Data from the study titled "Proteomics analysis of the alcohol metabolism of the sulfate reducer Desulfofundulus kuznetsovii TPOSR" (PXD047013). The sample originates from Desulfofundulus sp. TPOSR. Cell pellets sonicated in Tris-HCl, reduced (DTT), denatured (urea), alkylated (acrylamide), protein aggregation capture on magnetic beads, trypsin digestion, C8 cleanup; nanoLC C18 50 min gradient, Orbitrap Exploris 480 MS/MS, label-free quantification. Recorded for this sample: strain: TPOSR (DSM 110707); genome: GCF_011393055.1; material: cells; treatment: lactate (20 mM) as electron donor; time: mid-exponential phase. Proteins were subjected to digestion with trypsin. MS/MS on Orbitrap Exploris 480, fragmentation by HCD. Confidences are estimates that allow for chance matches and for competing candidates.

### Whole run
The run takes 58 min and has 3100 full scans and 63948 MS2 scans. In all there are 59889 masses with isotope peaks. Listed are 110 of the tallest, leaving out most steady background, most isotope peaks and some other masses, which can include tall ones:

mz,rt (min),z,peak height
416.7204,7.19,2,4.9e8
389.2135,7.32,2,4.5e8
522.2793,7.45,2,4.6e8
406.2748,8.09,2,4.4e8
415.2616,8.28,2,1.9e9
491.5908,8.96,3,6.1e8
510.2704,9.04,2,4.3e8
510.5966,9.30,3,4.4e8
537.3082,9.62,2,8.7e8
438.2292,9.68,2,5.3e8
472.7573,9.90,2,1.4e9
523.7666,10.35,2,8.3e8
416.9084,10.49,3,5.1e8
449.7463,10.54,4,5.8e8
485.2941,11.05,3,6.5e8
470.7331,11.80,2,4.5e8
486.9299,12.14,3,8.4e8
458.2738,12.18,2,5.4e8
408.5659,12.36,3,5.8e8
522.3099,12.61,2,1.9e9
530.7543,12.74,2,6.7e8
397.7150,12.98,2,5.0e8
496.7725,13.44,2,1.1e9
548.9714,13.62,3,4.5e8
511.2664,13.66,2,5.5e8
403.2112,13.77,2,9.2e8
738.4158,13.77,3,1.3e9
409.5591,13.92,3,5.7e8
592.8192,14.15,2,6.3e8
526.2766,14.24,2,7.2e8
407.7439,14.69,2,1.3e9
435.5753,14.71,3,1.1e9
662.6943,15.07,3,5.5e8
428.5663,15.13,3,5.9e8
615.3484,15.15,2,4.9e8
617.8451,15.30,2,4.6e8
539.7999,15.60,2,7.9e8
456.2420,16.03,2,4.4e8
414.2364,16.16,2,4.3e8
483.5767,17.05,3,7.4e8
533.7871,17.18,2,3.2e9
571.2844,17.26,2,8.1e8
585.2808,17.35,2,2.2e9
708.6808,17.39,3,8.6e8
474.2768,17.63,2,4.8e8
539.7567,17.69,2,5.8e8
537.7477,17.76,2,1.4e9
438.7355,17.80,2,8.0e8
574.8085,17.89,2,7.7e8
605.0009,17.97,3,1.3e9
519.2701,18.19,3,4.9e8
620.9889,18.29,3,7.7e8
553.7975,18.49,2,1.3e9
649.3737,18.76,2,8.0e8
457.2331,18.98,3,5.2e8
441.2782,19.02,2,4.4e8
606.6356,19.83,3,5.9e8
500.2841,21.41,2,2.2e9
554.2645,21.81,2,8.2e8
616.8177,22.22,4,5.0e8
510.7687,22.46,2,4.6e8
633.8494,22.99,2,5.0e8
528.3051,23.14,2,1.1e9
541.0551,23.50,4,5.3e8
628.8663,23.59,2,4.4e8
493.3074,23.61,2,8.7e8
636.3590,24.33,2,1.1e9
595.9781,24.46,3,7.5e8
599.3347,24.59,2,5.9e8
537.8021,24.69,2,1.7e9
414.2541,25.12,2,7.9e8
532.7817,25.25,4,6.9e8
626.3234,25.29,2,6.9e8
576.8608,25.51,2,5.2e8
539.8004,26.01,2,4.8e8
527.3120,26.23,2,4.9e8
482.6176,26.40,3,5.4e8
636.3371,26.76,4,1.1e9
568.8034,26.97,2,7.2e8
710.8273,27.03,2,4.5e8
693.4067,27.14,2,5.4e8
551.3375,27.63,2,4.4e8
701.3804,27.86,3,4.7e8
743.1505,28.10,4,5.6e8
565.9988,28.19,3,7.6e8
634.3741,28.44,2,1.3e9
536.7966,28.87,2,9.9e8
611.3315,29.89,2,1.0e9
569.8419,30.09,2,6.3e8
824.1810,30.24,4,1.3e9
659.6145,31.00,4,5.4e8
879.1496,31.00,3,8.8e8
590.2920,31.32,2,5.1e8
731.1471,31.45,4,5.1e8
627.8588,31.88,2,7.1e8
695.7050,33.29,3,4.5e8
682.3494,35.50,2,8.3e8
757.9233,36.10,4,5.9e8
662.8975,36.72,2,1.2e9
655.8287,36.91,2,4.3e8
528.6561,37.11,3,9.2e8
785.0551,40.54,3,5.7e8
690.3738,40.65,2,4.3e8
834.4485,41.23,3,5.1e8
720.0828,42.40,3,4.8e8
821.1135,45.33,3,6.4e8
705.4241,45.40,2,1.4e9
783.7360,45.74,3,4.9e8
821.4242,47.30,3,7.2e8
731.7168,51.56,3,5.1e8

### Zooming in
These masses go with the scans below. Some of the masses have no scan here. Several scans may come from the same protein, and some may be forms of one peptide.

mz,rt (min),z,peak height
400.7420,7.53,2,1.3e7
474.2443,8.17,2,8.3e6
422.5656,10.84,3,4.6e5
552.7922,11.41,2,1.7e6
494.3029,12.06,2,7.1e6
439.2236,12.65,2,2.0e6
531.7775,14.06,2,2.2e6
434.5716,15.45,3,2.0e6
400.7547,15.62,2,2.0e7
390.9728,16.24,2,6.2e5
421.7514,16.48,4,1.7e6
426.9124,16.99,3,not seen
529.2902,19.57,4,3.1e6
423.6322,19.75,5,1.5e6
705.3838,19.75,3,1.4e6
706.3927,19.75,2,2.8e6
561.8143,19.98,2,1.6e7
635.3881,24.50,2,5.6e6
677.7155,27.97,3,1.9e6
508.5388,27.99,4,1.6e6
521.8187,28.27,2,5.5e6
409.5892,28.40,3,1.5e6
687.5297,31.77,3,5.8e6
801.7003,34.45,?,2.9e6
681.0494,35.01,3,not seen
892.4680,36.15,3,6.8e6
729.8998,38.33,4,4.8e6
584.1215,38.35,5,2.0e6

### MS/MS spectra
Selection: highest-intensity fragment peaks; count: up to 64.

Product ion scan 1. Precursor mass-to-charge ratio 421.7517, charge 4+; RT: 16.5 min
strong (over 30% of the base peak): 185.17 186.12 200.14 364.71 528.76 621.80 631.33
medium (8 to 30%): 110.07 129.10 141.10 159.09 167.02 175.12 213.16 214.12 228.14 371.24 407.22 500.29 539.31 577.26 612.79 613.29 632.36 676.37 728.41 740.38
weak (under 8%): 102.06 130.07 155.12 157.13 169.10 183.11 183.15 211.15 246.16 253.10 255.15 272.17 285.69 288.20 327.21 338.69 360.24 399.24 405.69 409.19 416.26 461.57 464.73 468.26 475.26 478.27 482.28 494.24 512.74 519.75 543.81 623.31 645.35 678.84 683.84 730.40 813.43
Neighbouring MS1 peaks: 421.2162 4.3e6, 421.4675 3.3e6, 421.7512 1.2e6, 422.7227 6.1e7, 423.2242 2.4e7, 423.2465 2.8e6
Candidate peptides:
- KREAILEAKEEVLR - 30%
Matched peaks: imm E at 102.06, y1 at 175.12, y2 at 288.20, b4-NH3 at 468.26, y8-H2O^2+ at 478.27, y9^2+ at 543.81, y5 at 645.35

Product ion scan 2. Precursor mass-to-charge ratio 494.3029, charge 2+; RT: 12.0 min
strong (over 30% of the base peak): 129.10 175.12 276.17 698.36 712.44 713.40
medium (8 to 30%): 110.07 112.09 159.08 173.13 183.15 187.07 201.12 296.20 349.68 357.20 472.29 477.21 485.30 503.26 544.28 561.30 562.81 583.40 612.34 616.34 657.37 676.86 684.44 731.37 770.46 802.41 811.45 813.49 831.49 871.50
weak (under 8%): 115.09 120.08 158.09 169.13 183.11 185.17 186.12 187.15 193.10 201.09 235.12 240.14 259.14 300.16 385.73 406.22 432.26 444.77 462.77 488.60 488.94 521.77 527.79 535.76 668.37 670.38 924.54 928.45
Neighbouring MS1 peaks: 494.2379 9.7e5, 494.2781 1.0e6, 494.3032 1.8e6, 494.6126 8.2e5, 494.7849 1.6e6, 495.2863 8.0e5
Candidate peptides:
- VTIIRETR - 99%
Matched peaks: imm R-NH3 at 112.09, y1-NH3 at 158.09, a2 at 173.13, y1 at 175.12, b2-H2O at 183.11, b2 at 201.12, y2-NH3 at 259.14, y2 at 276.17, b3-H2O at 296.20, y6-NH3^2+ at 385.73, y7^2+ at 444.77, precursor-H2O^2+ at 485.30, b5 at 583.40, y5-NH3 at 657.37, a6 at 684.44, b6 at 712.44, y6-NH3 at 770.46, b7 at 813.49, y7-NH3 at 871.50
Probable second peptide in the scan: KEVAELLHEKER (3+, m/z 494.28): y3 at 432.26, y4 at 561.30, b6 at 670.38, y5 at 698.36, y6 at 811.45

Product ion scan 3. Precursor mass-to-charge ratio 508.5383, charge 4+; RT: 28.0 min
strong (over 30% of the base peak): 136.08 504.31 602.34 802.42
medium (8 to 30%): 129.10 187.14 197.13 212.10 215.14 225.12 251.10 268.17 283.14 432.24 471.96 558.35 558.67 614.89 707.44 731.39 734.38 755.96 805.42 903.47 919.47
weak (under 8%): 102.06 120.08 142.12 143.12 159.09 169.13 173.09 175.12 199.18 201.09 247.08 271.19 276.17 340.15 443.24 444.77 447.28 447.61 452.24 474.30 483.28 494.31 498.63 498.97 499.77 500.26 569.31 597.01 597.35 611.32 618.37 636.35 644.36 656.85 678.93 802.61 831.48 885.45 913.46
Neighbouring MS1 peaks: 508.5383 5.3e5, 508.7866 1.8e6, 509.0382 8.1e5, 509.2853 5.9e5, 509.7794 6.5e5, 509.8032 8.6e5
Against scan 2, the neutral mass is about 1043.53 Da heavier. The peaks in common include that scan's y1, y2 and y7^2+.
Candidate peptides:
- ELDYPGQIKVTIIRETR - 99%
Matched peaks: a1 at 102.06, imm Y at 136.08, y1 at 175.12, a2 at 215.14, b2-H2O at 225.12, y2 at 276.17, internal PGQ at 283.14, b3-H2O at 340.15, y7^2+ at 444.77, y12^3+ at 471.96, y8^2+ at 494.31, y13^3+ at 504.31, y9^2+ at 558.35, y14^3+ at 558.67, y15^3+ at 597.01, y10^2+ at 614.89, y11^2+ at 678.93, y12^2+ at 707.44, y13^2+ at 755.96

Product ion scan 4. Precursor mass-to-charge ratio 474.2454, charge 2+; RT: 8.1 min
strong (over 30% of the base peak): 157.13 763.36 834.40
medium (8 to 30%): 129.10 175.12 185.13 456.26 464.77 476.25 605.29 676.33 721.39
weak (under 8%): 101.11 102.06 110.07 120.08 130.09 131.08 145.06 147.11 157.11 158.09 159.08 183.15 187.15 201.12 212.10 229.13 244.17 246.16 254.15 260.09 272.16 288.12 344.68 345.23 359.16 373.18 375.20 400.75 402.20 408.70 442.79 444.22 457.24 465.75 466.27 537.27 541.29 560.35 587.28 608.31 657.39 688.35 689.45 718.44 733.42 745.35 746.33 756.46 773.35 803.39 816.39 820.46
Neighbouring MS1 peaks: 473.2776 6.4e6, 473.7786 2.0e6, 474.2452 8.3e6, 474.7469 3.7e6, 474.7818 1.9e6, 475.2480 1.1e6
Candidate peptides:
- LASAETEAR - 99%
Matched peaks: imm E at 102.06, internal AS-CO at 131.08, y1-H2O at 157.11, a2 at 157.13, y1-NH3 at 158.09, internal AS at 159.08, y1 at 175.12, b2 at 185.13, y2-NH3 at 229.13, a3 at 244.17, y2 at 246.16, b3-H2O at 254.15, b3 at 272.16, internal SAE at 288.12, internal ASAE at 359.16, y7-H2O^2+ at 373.18, y3 at 375.20, y8-H2O^2+ at 408.70, y4 at 476.25, y5-H2O at 587.28, y5 at 605.29, y6 at 676.33, y7-H2O at 745.35, y7-NH3 at 746.33, y7 at 763.36, y8-H2O at 816.39, y8 at 834.40

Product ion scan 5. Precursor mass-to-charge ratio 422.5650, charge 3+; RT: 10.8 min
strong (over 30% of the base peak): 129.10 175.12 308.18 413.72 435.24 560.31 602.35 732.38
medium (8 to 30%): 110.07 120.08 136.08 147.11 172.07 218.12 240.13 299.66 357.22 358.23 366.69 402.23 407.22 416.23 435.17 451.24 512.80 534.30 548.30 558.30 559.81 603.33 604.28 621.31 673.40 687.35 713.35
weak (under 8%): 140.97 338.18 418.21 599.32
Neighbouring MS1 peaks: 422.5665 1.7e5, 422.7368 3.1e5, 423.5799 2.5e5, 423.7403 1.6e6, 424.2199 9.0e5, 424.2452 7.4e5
Candidate peptides:
- FNRGEKVPYR - 99%
Matched peaks: imm F at 120.08, imm Y at 136.08, y1 at 175.12, y3^2+ at 218.12, y2 at 338.18, b6^2+ at 366.69, b7-H2O^2+ at 407.22, b7^2+ at 416.23, b3 at 418.21, y3 at 435.24, y4 at 534.30, y9^2+ at 559.81, b5 at 604.28, b6 at 732.38

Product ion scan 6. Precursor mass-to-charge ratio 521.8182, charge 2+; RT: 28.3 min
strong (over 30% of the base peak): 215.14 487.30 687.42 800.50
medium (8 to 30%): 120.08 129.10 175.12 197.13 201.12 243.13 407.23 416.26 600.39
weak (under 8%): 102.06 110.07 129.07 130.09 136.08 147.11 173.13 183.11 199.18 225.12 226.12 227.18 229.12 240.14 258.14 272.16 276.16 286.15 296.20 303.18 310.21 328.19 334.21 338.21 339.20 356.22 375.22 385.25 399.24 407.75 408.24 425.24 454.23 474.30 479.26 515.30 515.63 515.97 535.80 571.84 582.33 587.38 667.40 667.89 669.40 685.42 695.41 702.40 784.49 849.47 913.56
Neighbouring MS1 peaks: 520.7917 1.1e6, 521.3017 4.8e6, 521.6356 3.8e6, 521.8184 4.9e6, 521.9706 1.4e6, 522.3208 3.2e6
Candidate peptides:
- EIISLAIQR - 99%
Matched peaks: a1 at 102.06, internal IS-CO at 173.13, y1 at 175.12, internal IS-H2O at 183.11, internal II-CO at 199.18, internal IS at 201.12, a2 at 215.14, b2-H2O at 225.12, internal II at 227.18, b2 at 243.13, internal SLA at 272.16, y2-NH3 at 286.15, y2 at 303.18, b3-H2O at 338.21, b3 at 356.22, internal ISLA at 385.25, y3-NH3 at 399.24, y3 at 416.26, b4-H2O at 425.24, y4 at 487.30, y5 at 600.39, y6-H2O at 669.40, y6 at 687.42, y7 at 800.50
Probable second peptide in the scan: EVKDKIFDLVVEK (3+, m/z 521.30): y1 at 147.11, b2 at 229.12, y2 at 276.16, y3 at 375.22, y4 at 474.30, y5 at 587.38, y6 at 702.40, y7 at 849.47

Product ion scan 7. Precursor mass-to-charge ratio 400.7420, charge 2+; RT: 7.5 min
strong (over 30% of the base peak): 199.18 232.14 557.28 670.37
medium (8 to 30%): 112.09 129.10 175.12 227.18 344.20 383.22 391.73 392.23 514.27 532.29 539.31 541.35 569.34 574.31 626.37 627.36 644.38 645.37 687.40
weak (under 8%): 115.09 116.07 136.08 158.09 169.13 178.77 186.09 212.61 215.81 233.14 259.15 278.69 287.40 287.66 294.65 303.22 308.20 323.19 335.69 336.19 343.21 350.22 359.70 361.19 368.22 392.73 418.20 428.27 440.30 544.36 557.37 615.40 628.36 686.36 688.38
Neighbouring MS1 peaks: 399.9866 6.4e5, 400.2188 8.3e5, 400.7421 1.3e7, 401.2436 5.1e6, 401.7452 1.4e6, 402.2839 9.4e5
Candidate peptides:
- IIGREGR - 98%
Matched peaks: imm R-NH3 at 112.09, y1-NH3 at 158.09, y1 at 175.12, a2 at 199.18, b2 at 227.18, y2 at 232.14, y4^2+ at 259.15, y5^2+ at 287.66, y6-NH3^2+ at 335.69, y6^2+ at 344.20, y3 at 361.19, precursor-H2O^2+ at 391.73, precursor-NH3^2+ at 392.23, b4 at 440.30, a5 at 541.35, y5-NH3 at 557.28, b5 at 569.34, y5 at 574.31, b6 at 626.37, y6-NH3 at 670.37, y6 at 687.40

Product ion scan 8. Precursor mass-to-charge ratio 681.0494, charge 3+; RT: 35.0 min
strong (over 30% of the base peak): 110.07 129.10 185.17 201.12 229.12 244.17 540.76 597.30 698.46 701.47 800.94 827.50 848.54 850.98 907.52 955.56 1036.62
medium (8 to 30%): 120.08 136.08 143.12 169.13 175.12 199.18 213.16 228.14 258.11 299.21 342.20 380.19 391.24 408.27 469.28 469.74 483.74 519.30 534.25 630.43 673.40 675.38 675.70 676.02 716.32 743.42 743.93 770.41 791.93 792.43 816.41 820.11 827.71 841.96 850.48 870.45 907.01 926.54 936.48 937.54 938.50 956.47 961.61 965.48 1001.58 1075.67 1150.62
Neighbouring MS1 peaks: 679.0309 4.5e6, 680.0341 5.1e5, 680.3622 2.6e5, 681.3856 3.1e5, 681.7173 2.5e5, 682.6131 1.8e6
Candidate peptides:
- DVTERDLHNLFALTLKR - 90%
Matched peaks: imm H at 110.07, imm F at 120.08, y1 at 175.12, b8^2+ at 483.74, b9^2+ at 540.76, b10^2+ at 597.30, y5 at 630.43, precursor-NH3^3+ at 675.38, y6 at 701.47, b6 at 716.32, y7 at 848.54, y8 at 961.61, y9 at 1075.67

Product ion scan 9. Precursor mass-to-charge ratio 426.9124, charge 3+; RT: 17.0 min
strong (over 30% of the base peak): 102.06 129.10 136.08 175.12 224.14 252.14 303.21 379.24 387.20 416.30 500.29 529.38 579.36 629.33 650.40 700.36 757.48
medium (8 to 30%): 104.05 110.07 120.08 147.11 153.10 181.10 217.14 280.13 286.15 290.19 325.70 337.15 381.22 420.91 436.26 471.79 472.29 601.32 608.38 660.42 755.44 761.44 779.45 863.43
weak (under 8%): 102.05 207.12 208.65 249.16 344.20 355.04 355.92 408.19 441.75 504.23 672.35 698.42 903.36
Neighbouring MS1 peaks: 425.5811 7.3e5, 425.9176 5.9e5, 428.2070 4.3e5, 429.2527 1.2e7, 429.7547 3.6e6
Candidate peptides:
- RETLEAYIKR - 99%
Matched peaks: imm E at 102.06, imm Y at 136.08, y1 at 175.12, y3^2+ at 208.65, b2 at 286.15, y4^2+ at 290.19, y2 at 303.21, y5^2+ at 325.70, y6-H2O^2+ at 381.22, b3 at 387.20, y3 at 416.30, precursor-H2O^3+ at 420.91, a4 at 472.29, b4 at 500.29, y4 at 579.36, b5 at 629.33, y5 at 650.40, b6 at 700.36, y6-H2O at 761.44, y6 at 779.45, b7 at 863.43

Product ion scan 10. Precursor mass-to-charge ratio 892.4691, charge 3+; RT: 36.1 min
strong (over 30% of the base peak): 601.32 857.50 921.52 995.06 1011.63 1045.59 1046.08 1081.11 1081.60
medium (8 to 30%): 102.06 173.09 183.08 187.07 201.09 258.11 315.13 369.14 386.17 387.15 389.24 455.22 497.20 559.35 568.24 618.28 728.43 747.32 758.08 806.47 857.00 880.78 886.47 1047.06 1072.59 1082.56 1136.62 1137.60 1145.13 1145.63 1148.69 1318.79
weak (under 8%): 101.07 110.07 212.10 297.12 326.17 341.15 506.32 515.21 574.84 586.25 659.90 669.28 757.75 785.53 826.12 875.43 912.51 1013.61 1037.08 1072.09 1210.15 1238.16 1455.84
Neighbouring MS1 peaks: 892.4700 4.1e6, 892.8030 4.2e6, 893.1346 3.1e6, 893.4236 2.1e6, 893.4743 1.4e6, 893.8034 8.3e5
Candidate peptides:
- EAGEQATFETGVHGLHPELITLLGR - 99%
Matched peaks: imm Q at 101.07, a1 at 102.06, imm H at 110.07, a2 at 173.09, b2-H2O at 183.08, internal GE at 187.07, b2 at 201.09, b3 at 258.11, internal GEQ-H2O at 297.12, internal GEQ at 315.13, b4-H2O at 369.14, internal AGEQ at 386.17, b4 at 387.15, b5-H2O at 497.20, y9^2+ at 506.32, b5 at 515.21, y5 at 559.35, b6-H2O at 568.24, y10^2+ at 574.84, b6 at 586.25, y12^2+ at 659.90, b7-H2O at 669.28, y13^2+ at 728.43, y7 at 785.53, y15^2+ at 806.47, y16^2+ at 857.00, y16^2+ M+1 at 857.50, precursor-H2O^3+ at 886.47, y17-H2O^2+ at 912.51, y17^2+ at 921.52, y18^2+ at 995.06, y9 at 1011.63, y19-NH3^2+ at 1037.08, y19^2+ at 1045.59, y20-H2O^2+ at 1072.09, y20-NH3^2+ at 1072.59, y20^2+ at 1081.11, y21-NH3^2+ at 1136.62, y21^2+ at 1145.13, y21^2+ M+1 at 1145.63, y10 at 1148.69, y23^2+ at 1238.16, y12 at 1318.79, y13 at 1455.84

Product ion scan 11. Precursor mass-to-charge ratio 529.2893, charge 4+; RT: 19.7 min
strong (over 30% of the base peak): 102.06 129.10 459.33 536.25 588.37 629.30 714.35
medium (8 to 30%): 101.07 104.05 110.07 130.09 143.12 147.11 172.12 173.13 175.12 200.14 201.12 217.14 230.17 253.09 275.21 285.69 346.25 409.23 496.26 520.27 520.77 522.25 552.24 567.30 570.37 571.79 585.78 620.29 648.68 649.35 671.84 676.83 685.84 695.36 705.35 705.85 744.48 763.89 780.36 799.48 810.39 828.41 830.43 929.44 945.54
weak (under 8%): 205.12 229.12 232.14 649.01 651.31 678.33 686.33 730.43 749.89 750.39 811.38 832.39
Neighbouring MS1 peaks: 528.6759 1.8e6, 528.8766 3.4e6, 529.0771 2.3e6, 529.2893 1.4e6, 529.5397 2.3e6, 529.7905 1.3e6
Candidate peptides:
- AVDHEVEGPHVSIGVELAKK - 99%
Matched peaks: imm E at 102.06, imm H at 110.07, y1-H2O at 129.10, y1-NH3 at 130.09, a2 at 143.12, y1 at 147.11, internal SI-CO at 173.13, internal AK at 200.14, internal SI at 201.12, internal EV at 229.12, y4^2+ at 230.17, internal DH at 253.09, y2 at 275.21, y5-H2O^2+ at 285.69, y3 at 346.25, y4 at 459.33, b10^2+ at 536.25, b5 at 552.24, y5-H2O at 570.37, b11^2+ at 585.78, y5 at 588.37, b12-H2O^2+ at 620.29, b12^2+ at 629.30, y18^3+ at 648.68, b6 at 651.31, b13-H2O^2+ at 676.83, b13^2+ at 685.84, b14-H2O^2+ at 705.35, b14-H2O^2+ M+1 at 705.85, b14^2+ at 714.35, b15^2+ at 763.89, b7 at 780.36, b16^2+ at 828.41

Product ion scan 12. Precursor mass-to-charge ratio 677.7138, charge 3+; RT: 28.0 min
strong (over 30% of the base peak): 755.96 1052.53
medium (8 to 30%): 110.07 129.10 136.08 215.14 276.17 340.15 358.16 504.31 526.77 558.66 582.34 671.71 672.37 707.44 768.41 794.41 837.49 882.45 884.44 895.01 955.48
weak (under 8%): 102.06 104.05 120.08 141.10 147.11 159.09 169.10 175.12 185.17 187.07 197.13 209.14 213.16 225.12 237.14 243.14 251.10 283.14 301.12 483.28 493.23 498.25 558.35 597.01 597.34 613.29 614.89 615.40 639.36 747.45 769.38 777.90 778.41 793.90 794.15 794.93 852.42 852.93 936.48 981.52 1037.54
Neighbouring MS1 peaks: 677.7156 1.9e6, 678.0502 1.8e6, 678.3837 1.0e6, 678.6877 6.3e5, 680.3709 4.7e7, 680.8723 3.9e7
Same neutral mass as scan 3, at another charge and at about the same time. Shared peaks include scan 3's y1, y2, y9^2+, y10^2+, y12^2+, y13^2+, y14^3+ and y15^3+.
Candidate peptides:
- ELDYPGQIKVTIIRETR - 99%
Matched peaks: a1 at 102.06, imm Y at 136.08, y1 at 175.12, a2 at 215.14, b2-H2O at 225.12, b2 at 243.14, y2 at 276.17, internal PGQ at 283.14, b3-H2O at 340.15, b3 at 358.16, y9^2+ at 558.35, y14^3+ at 558.66, y15^3+ at 597.01, y10^2+ at 614.89, y10^2+ M+1 at 615.40, precursor-H2O^3+ at 671.71, y12^2+ at 707.44, y13-NH3^2+ at 747.45, y13^2+ at 755.96, y14^2+ at 837.49, y15^2+ at 895.01

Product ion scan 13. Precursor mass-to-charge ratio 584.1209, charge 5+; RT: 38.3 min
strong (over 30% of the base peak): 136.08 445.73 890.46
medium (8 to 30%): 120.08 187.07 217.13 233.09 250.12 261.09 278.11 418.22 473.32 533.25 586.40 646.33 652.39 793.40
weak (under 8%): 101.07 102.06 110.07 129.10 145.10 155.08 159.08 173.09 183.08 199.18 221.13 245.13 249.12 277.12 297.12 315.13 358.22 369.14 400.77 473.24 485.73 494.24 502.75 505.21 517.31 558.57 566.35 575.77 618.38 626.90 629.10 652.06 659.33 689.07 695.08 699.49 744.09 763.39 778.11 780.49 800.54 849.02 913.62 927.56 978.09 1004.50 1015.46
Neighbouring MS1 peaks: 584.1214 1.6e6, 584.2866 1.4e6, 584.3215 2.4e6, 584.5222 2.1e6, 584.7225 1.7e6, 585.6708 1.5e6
Against scan 10, the neutral mass is about 241.18 Da heavier. Shifted by that mass, divided by the ion's charge: that scan's y5 to 800.54 (y7 here), y9^2+ to 626.90 (y11^2+ here), y12^2+ to 780.49 (y14^2+ here), y13^2+ to 849.02 (y15^2+ here).
Candidate peptides:
- EAGEQATFETGVHGLHPELITLLGRLK - 90%
Matched peaks: imm Q at 101.07, a1 at 102.06, imm H at 110.07, imm F at 120.08, y1-H2O at 129.10, a2 at 173.09, b2-H2O at 183.08, b4-H2O at 369.14, y7^2+ at 400.77, y4 at 473.32, y15^3+ at 566.35, y5 at 586.40, y17^3+ at 618.38, y11^2+ at 626.90, y18^3+ at 652.06, y18^3+ M+1 at 652.39, y19^3+ at 695.08, y6 at 699.49, y20^3+ at 744.09, y14^2+ at 780.49, y7 at 800.54, y15^2+ at 849.02, y8 at 913.62

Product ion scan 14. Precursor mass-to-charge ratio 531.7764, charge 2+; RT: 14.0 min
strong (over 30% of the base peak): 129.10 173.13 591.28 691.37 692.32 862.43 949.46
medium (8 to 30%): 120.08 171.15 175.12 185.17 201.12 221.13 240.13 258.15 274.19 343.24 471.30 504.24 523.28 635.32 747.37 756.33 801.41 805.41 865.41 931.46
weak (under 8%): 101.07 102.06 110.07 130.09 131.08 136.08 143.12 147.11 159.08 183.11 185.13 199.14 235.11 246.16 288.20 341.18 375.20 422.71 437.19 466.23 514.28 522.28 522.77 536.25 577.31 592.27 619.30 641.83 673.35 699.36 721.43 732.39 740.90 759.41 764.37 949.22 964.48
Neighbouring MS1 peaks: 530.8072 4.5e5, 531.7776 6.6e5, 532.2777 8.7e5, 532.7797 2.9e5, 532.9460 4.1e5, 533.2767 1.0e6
Candidate peptides:
- ISGLTSEEAR - 99%
Matched peaks: imm E at 102.06, a2 at 173.13, y1 at 175.12, b2-H2O at 183.11, b2 at 201.12, b3-H2O at 240.13, y2 at 246.16, b3 at 258.15, y3 at 375.20, y8-H2O^2+ at 422.71, y9-H2O^2+ at 466.23, y4 at 504.24, precursor-H2O^2+ at 522.77, y5 at 591.28, y6 at 692.32, y7 at 805.41, y8 at 862.43, y9-H2O at 931.46, y9 at 949.46

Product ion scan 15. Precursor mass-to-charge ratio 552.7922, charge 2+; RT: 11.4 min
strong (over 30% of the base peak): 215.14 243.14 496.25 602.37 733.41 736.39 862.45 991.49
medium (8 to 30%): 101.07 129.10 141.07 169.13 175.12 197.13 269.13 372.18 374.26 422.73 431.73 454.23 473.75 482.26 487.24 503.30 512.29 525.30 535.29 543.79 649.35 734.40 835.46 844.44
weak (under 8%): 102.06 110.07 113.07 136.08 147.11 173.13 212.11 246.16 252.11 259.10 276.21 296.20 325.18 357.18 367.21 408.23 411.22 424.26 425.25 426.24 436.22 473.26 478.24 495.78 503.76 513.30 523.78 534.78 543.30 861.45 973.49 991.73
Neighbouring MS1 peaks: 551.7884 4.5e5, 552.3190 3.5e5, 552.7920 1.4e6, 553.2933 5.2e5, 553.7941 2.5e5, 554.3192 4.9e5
Candidate peptides:
- IEEMVEKAR - 99%
Matched peaks: imm E at 102.06, y1 at 175.12, a2 at 215.14, b2 at 243.14, y2 at 246.16, internal EE at 259.10, y6^2+ at 367.21, b3 at 372.18, y3 at 374.26, y7-H2O^2+ at 422.73, y7^2+ at 431.73, y8-H2O^2+ at 487.24, y8^2+ at 496.25, y4 at 503.30, precursor-H2O^2+ at 543.79, y5 at 602.37, y6 at 733.41, y7-H2O at 844.44, y7 at 862.45, y8-H2O at 973.49, y8 at 991.49

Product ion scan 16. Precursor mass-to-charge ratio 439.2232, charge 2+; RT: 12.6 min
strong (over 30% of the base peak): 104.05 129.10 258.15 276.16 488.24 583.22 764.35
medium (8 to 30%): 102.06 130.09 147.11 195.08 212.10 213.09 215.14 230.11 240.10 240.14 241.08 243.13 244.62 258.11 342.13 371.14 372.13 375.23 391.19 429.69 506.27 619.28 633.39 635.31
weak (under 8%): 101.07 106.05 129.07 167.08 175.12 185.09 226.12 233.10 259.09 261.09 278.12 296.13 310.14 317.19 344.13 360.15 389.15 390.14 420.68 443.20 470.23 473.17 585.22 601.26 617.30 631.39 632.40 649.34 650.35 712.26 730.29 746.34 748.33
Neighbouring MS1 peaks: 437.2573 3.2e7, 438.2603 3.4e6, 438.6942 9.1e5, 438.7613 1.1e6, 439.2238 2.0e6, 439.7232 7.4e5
Compared with scan 15, this peptide measures about 227.14 Da lighter. The peaks in common include scan 15's b2. Shifted by that mass: that scan's y3 to 147.11 (y1 here), y4 to 276.16 (y2 here), y5 to 375.23 (y3 here), y6 to 506.27 (y4 here), y7 to 635.31 (y5 here).
Candidate peptides:
- IEEMVEK - 99%
Matched peaks: imm E at 102.06, imm M at 104.05, y1-H2O at 129.10, y1-NH3 at 130.09, y1 at 147.11, a2 at 215.14, internal EM-CO at 233.10, internal EE-H2O at 241.08, b2 at 243.13, y2-H2O at 258.15, internal EE at 259.09, internal EM at 261.09, y2 at 276.16, internal EEM-H2O at 372.13, y3 at 375.23, internal EEM at 390.14, y4 at 506.27, y5-H2O at 617.30, y5 at 635.31, y6-H2O at 746.34, y6 at 764.35

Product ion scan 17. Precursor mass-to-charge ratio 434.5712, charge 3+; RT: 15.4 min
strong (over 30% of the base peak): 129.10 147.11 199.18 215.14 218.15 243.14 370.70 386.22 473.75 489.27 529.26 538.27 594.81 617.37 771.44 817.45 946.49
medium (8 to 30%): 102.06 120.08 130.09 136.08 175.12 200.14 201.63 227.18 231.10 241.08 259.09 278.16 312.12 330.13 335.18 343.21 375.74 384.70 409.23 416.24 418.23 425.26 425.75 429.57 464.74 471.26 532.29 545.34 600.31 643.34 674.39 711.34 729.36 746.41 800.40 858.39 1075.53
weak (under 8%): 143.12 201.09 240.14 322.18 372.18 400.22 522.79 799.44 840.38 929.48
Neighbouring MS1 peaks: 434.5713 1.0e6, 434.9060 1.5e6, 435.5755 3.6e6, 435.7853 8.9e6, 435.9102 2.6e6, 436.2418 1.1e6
Candidate peptides:
- IIEEAEKAAEAK - 99%
Matched peaks: imm E at 102.06, y1-H2O at 129.10, y1-NH3 at 130.09, y1 at 147.11, a2 at 199.18, y2-H2O at 200.14, internal EA at 201.09, internal IE-CO at 215.14, y2 at 218.15, b2 at 227.18, internal EE-CO at 231.10, internal EE-H2O at 241.08, internal IE at 243.14, internal EE at 259.09, internal EEA-H2O at 312.12, internal EEA at 330.13, internal IEE at 372.18, y4-H2O at 400.22, y8^2+ at 409.23, y4 at 418.23, y9-H2O^2+ at 464.74, y5-H2O at 471.26, y9^2+ at 473.75, y5 at 489.27, y10-H2O^2+ at 529.26, y10^2+ at 538.27, y11^2+ at 594.81, y6 at 617.37, y7 at 746.41, y8-H2O at 799.44, y8 at 817.45, y9 at 946.49, y10 at 1075.53

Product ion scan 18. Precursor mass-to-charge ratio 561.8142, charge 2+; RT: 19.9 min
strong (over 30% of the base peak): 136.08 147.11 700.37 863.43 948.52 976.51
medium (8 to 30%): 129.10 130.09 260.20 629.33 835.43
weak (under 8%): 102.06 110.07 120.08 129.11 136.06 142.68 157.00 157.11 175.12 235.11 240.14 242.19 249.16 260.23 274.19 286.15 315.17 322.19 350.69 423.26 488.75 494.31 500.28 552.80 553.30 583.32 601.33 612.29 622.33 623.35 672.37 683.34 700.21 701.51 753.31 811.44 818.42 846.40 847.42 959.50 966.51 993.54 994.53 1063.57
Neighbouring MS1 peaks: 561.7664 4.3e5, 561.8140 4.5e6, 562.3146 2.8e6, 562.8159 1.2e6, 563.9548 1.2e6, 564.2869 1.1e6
Against scan 9, this peptide measures about 156.10 Da lighter. The peaks in common include scan 9's b2, b4, b5, b6 and b7. Shifted by that mass: that scan's y2 to 147.11 (y1 here), y3 to 260.20 (y2 here), y4 to 423.26 (y3 here), y6 to 623.35 (y5 here).
Candidate peptides:
- RETLEAYIK - 99%
Matched peaks: imm E at 102.06, y1-H2O at 129.10, a1 at 129.11, y1-NH3 at 130.09, imm Y at 136.08, y1 at 147.11, internal AY at 235.11, y2-H2O at 242.19, y2 at 260.20, b2 at 286.15, b5^2+ at 315.17, b6^2+ at 350.69, y3 at 423.26, b4 at 500.28, precursor-H2O^2+ at 552.80, precursor-NH3^2+ at 553.30, a5 at 601.33, y5 at 623.35, b5 at 629.33, a6 at 672.37, b6-NH3 at 683.34, b6 at 700.37, a7 at 835.43, b7-NH3 at 846.40, b7 at 863.43, a8 at 948.52, b8-NH3 at 959.50, y8 at 966.51, b8 at 976.51

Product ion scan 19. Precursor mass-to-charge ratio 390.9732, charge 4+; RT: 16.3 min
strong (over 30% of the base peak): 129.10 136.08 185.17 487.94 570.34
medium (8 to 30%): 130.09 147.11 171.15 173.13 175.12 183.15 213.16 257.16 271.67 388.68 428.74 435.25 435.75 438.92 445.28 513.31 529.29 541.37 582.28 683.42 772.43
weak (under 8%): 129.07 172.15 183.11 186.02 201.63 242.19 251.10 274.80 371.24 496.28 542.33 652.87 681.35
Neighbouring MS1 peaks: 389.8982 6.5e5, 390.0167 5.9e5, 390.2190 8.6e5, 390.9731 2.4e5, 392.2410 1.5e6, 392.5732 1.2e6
Candidate peptides:
- KIEKELDYPGQIK - 90%
Matched peaks: y1-H2O at 129.10, y1-NH3 at 130.09, imm Y at 136.08, y1 at 147.11, b2 at 242.19, y5^2+ at 271.67, b7^2+ at 428.74, y4 at 445.28, y5 at 542.33

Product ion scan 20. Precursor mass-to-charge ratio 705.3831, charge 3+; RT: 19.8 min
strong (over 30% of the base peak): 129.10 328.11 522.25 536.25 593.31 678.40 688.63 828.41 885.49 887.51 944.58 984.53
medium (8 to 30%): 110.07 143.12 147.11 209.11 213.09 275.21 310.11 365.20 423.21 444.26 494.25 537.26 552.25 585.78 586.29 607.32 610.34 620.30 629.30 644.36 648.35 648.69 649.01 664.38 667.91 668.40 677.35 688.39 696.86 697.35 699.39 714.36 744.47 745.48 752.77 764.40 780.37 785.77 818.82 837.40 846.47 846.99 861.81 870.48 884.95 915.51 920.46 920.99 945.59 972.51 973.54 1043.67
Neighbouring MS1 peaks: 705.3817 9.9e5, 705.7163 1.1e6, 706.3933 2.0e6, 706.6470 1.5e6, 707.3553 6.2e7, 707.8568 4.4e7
The same neutral mass as scan 11, at another charge and at about the same time. Recurring here: that scan's b7, b10^2+, b11^2+, b12^2+, b14^2+, b16^2+, y1 and y2.
Candidate peptides:
- AVDHEVEGPHVSIGVELAKK - 99%
Matched peaks: imm H at 110.07, y1-H2O at 129.10, a2 at 143.12, y1 at 147.11, y2 at 275.21, b4 at 423.21, b10^2+ at 536.25, b5 at 552.25, b11^2+ at 585.78, b12-H2O^2+ at 620.30, b12^2+ at 629.30, y13^2+ at 667.91, y13^2+ M+1 at 668.40, precursor-H2O^3+ at 699.39, b14^2+ at 714.36, y7 at 744.47, b7 at 780.37, b16^2+ at 828.41, y16^2+ at 846.47, b17^2+ at 884.95, b18^2+ at 920.46, y9 at 944.58, y18^2+ at 972.51, b19^2+ at 984.53, y10 at 1043.67

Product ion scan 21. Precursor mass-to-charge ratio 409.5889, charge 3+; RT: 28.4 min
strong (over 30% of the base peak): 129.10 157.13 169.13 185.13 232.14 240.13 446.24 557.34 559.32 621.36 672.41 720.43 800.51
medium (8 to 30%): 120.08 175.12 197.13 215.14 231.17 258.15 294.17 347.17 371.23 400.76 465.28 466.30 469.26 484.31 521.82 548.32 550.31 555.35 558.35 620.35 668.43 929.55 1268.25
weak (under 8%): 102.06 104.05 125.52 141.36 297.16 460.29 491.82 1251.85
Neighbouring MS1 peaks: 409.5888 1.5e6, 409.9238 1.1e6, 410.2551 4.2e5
Candidate peptides:
- IALEKLIVDGR - 99%
Matched peaks: imm E at 102.06, a2 at 157.13, y1 at 175.12, b2 at 185.13, y2 at 232.14, internal EK-H2O at 240.13, internal EK at 258.15, y3 at 347.17, internal LEK at 371.23, y7^2+ at 400.76, y4 at 446.24, y8^2+ at 465.28, internal LEKL at 484.31, y9^2+ at 521.82, b5 at 555.35, y10^2+ at 557.34, y5 at 559.32, y6 at 672.41, y7 at 800.51, y8 at 929.55

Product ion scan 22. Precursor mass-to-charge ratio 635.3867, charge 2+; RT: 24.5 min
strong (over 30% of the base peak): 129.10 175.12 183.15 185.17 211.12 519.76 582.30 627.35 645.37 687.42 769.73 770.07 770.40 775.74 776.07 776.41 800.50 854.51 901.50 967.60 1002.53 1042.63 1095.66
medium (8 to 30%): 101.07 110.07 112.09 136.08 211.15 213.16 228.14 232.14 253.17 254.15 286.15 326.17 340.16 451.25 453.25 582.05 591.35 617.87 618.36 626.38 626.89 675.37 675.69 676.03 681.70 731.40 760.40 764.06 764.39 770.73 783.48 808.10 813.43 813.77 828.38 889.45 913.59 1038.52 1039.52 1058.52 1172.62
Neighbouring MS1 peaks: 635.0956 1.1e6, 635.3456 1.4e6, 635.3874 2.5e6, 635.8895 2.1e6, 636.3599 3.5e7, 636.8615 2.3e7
Against scan 6, this peptide measures about 227.14 Da heavier. Shared peaks include scan 6's y1, y6 and y7.
Candidate peptides:
- AREIISLAIQR - 99%
Matched peaks: imm Q at 101.07, imm R-NH3 at 112.09, y1 at 175.12, b2-NH3 at 211.12, b2 at 228.14, y2-NH3 at 286.15, b3-NH3 at 340.16, b4-NH3 at 453.25, y10-NH3^2+ at 591.35, precursor-H2O^2+ at 626.38, y6 at 687.42, b7 at 783.48, y7 at 800.50, b8 at 854.51, y8 at 913.59, b9 at 967.60, y9 at 1042.63, b10 at 1095.66
Probable second peptide in the scan: LRIEDALNATR (2+, m/z 636.36): b5 at 627.35, y6 at 645.37, y7 at 760.40, y9 at 1002.53

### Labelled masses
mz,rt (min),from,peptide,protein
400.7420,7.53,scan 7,IIGREGR,rny
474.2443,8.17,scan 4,LASAETEAR,rny
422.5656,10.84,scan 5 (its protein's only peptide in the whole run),FNRGEKVPYR,Uncharacterized protein (A0A1M6AGE7) (rests on one peptide)
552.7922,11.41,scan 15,IEEMVEKAR,rny
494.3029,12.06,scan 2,VTIIRETR,rny
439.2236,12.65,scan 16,IEEMVEK,rny
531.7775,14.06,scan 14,ISGLTSEEAR,rny
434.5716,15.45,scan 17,IIEEAEKAAEAK,rny
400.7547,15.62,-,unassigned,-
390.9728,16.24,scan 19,KIEKELDYPGQIK,rny
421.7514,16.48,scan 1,KREAILEAKEEVLR (only a guess),"rny, if the peptide is right"
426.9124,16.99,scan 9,RETLEAYIKR,rny
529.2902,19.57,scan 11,AVDHEVEGPHVSIGVELAKK,rny
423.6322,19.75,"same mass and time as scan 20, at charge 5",AVDHEVEGPHVSIGVELAKK,rny
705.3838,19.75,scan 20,AVDHEVEGPHVSIGVELAKK,rny
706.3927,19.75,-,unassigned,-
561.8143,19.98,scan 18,RETLEAYIK,rny
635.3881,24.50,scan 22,AREIISLAIQR,rny
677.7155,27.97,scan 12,ELDYPGQIKVTIIRETR,rny
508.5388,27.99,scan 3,ELDYPGQIKVTIIRETR,rny
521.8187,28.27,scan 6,EIISLAIQR,rny
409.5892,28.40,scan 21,IALEKLIVDGR,rny
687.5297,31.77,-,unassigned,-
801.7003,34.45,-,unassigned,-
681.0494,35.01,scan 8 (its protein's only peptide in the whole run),DVTERDLHNLFALTLKR,"1,3-propanediol dehydrogenase (A0A1M6EAR6) (rests on one peptide)"
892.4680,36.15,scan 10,EAGEQATFETGVHGLHPELITLLGR,rny
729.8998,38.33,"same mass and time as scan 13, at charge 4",EAGEQATFETGVHGLHPELITLLGRLK,rny
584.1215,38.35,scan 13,EAGEQATFETGVHGLHPELITLLGRLK,rny

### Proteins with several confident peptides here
- Scans 2, 3, 4, 6, 7, 9, 10, 11, 12, 13, 14, 15, 16, 17, 18, 19, 20, 21 and 22: 17 peptides of Ribonuclease Y (rny, A0A1M6B8V6, Desulfofundulus thermosubterraneus). These scans cover residues 32-40, 42-53, 139-148, 182-192, 217-223, 260-270, 276-284, 293-319, 365-384, 427-436 and 486-506 of its 512 residues. Scan 1 may belong here too.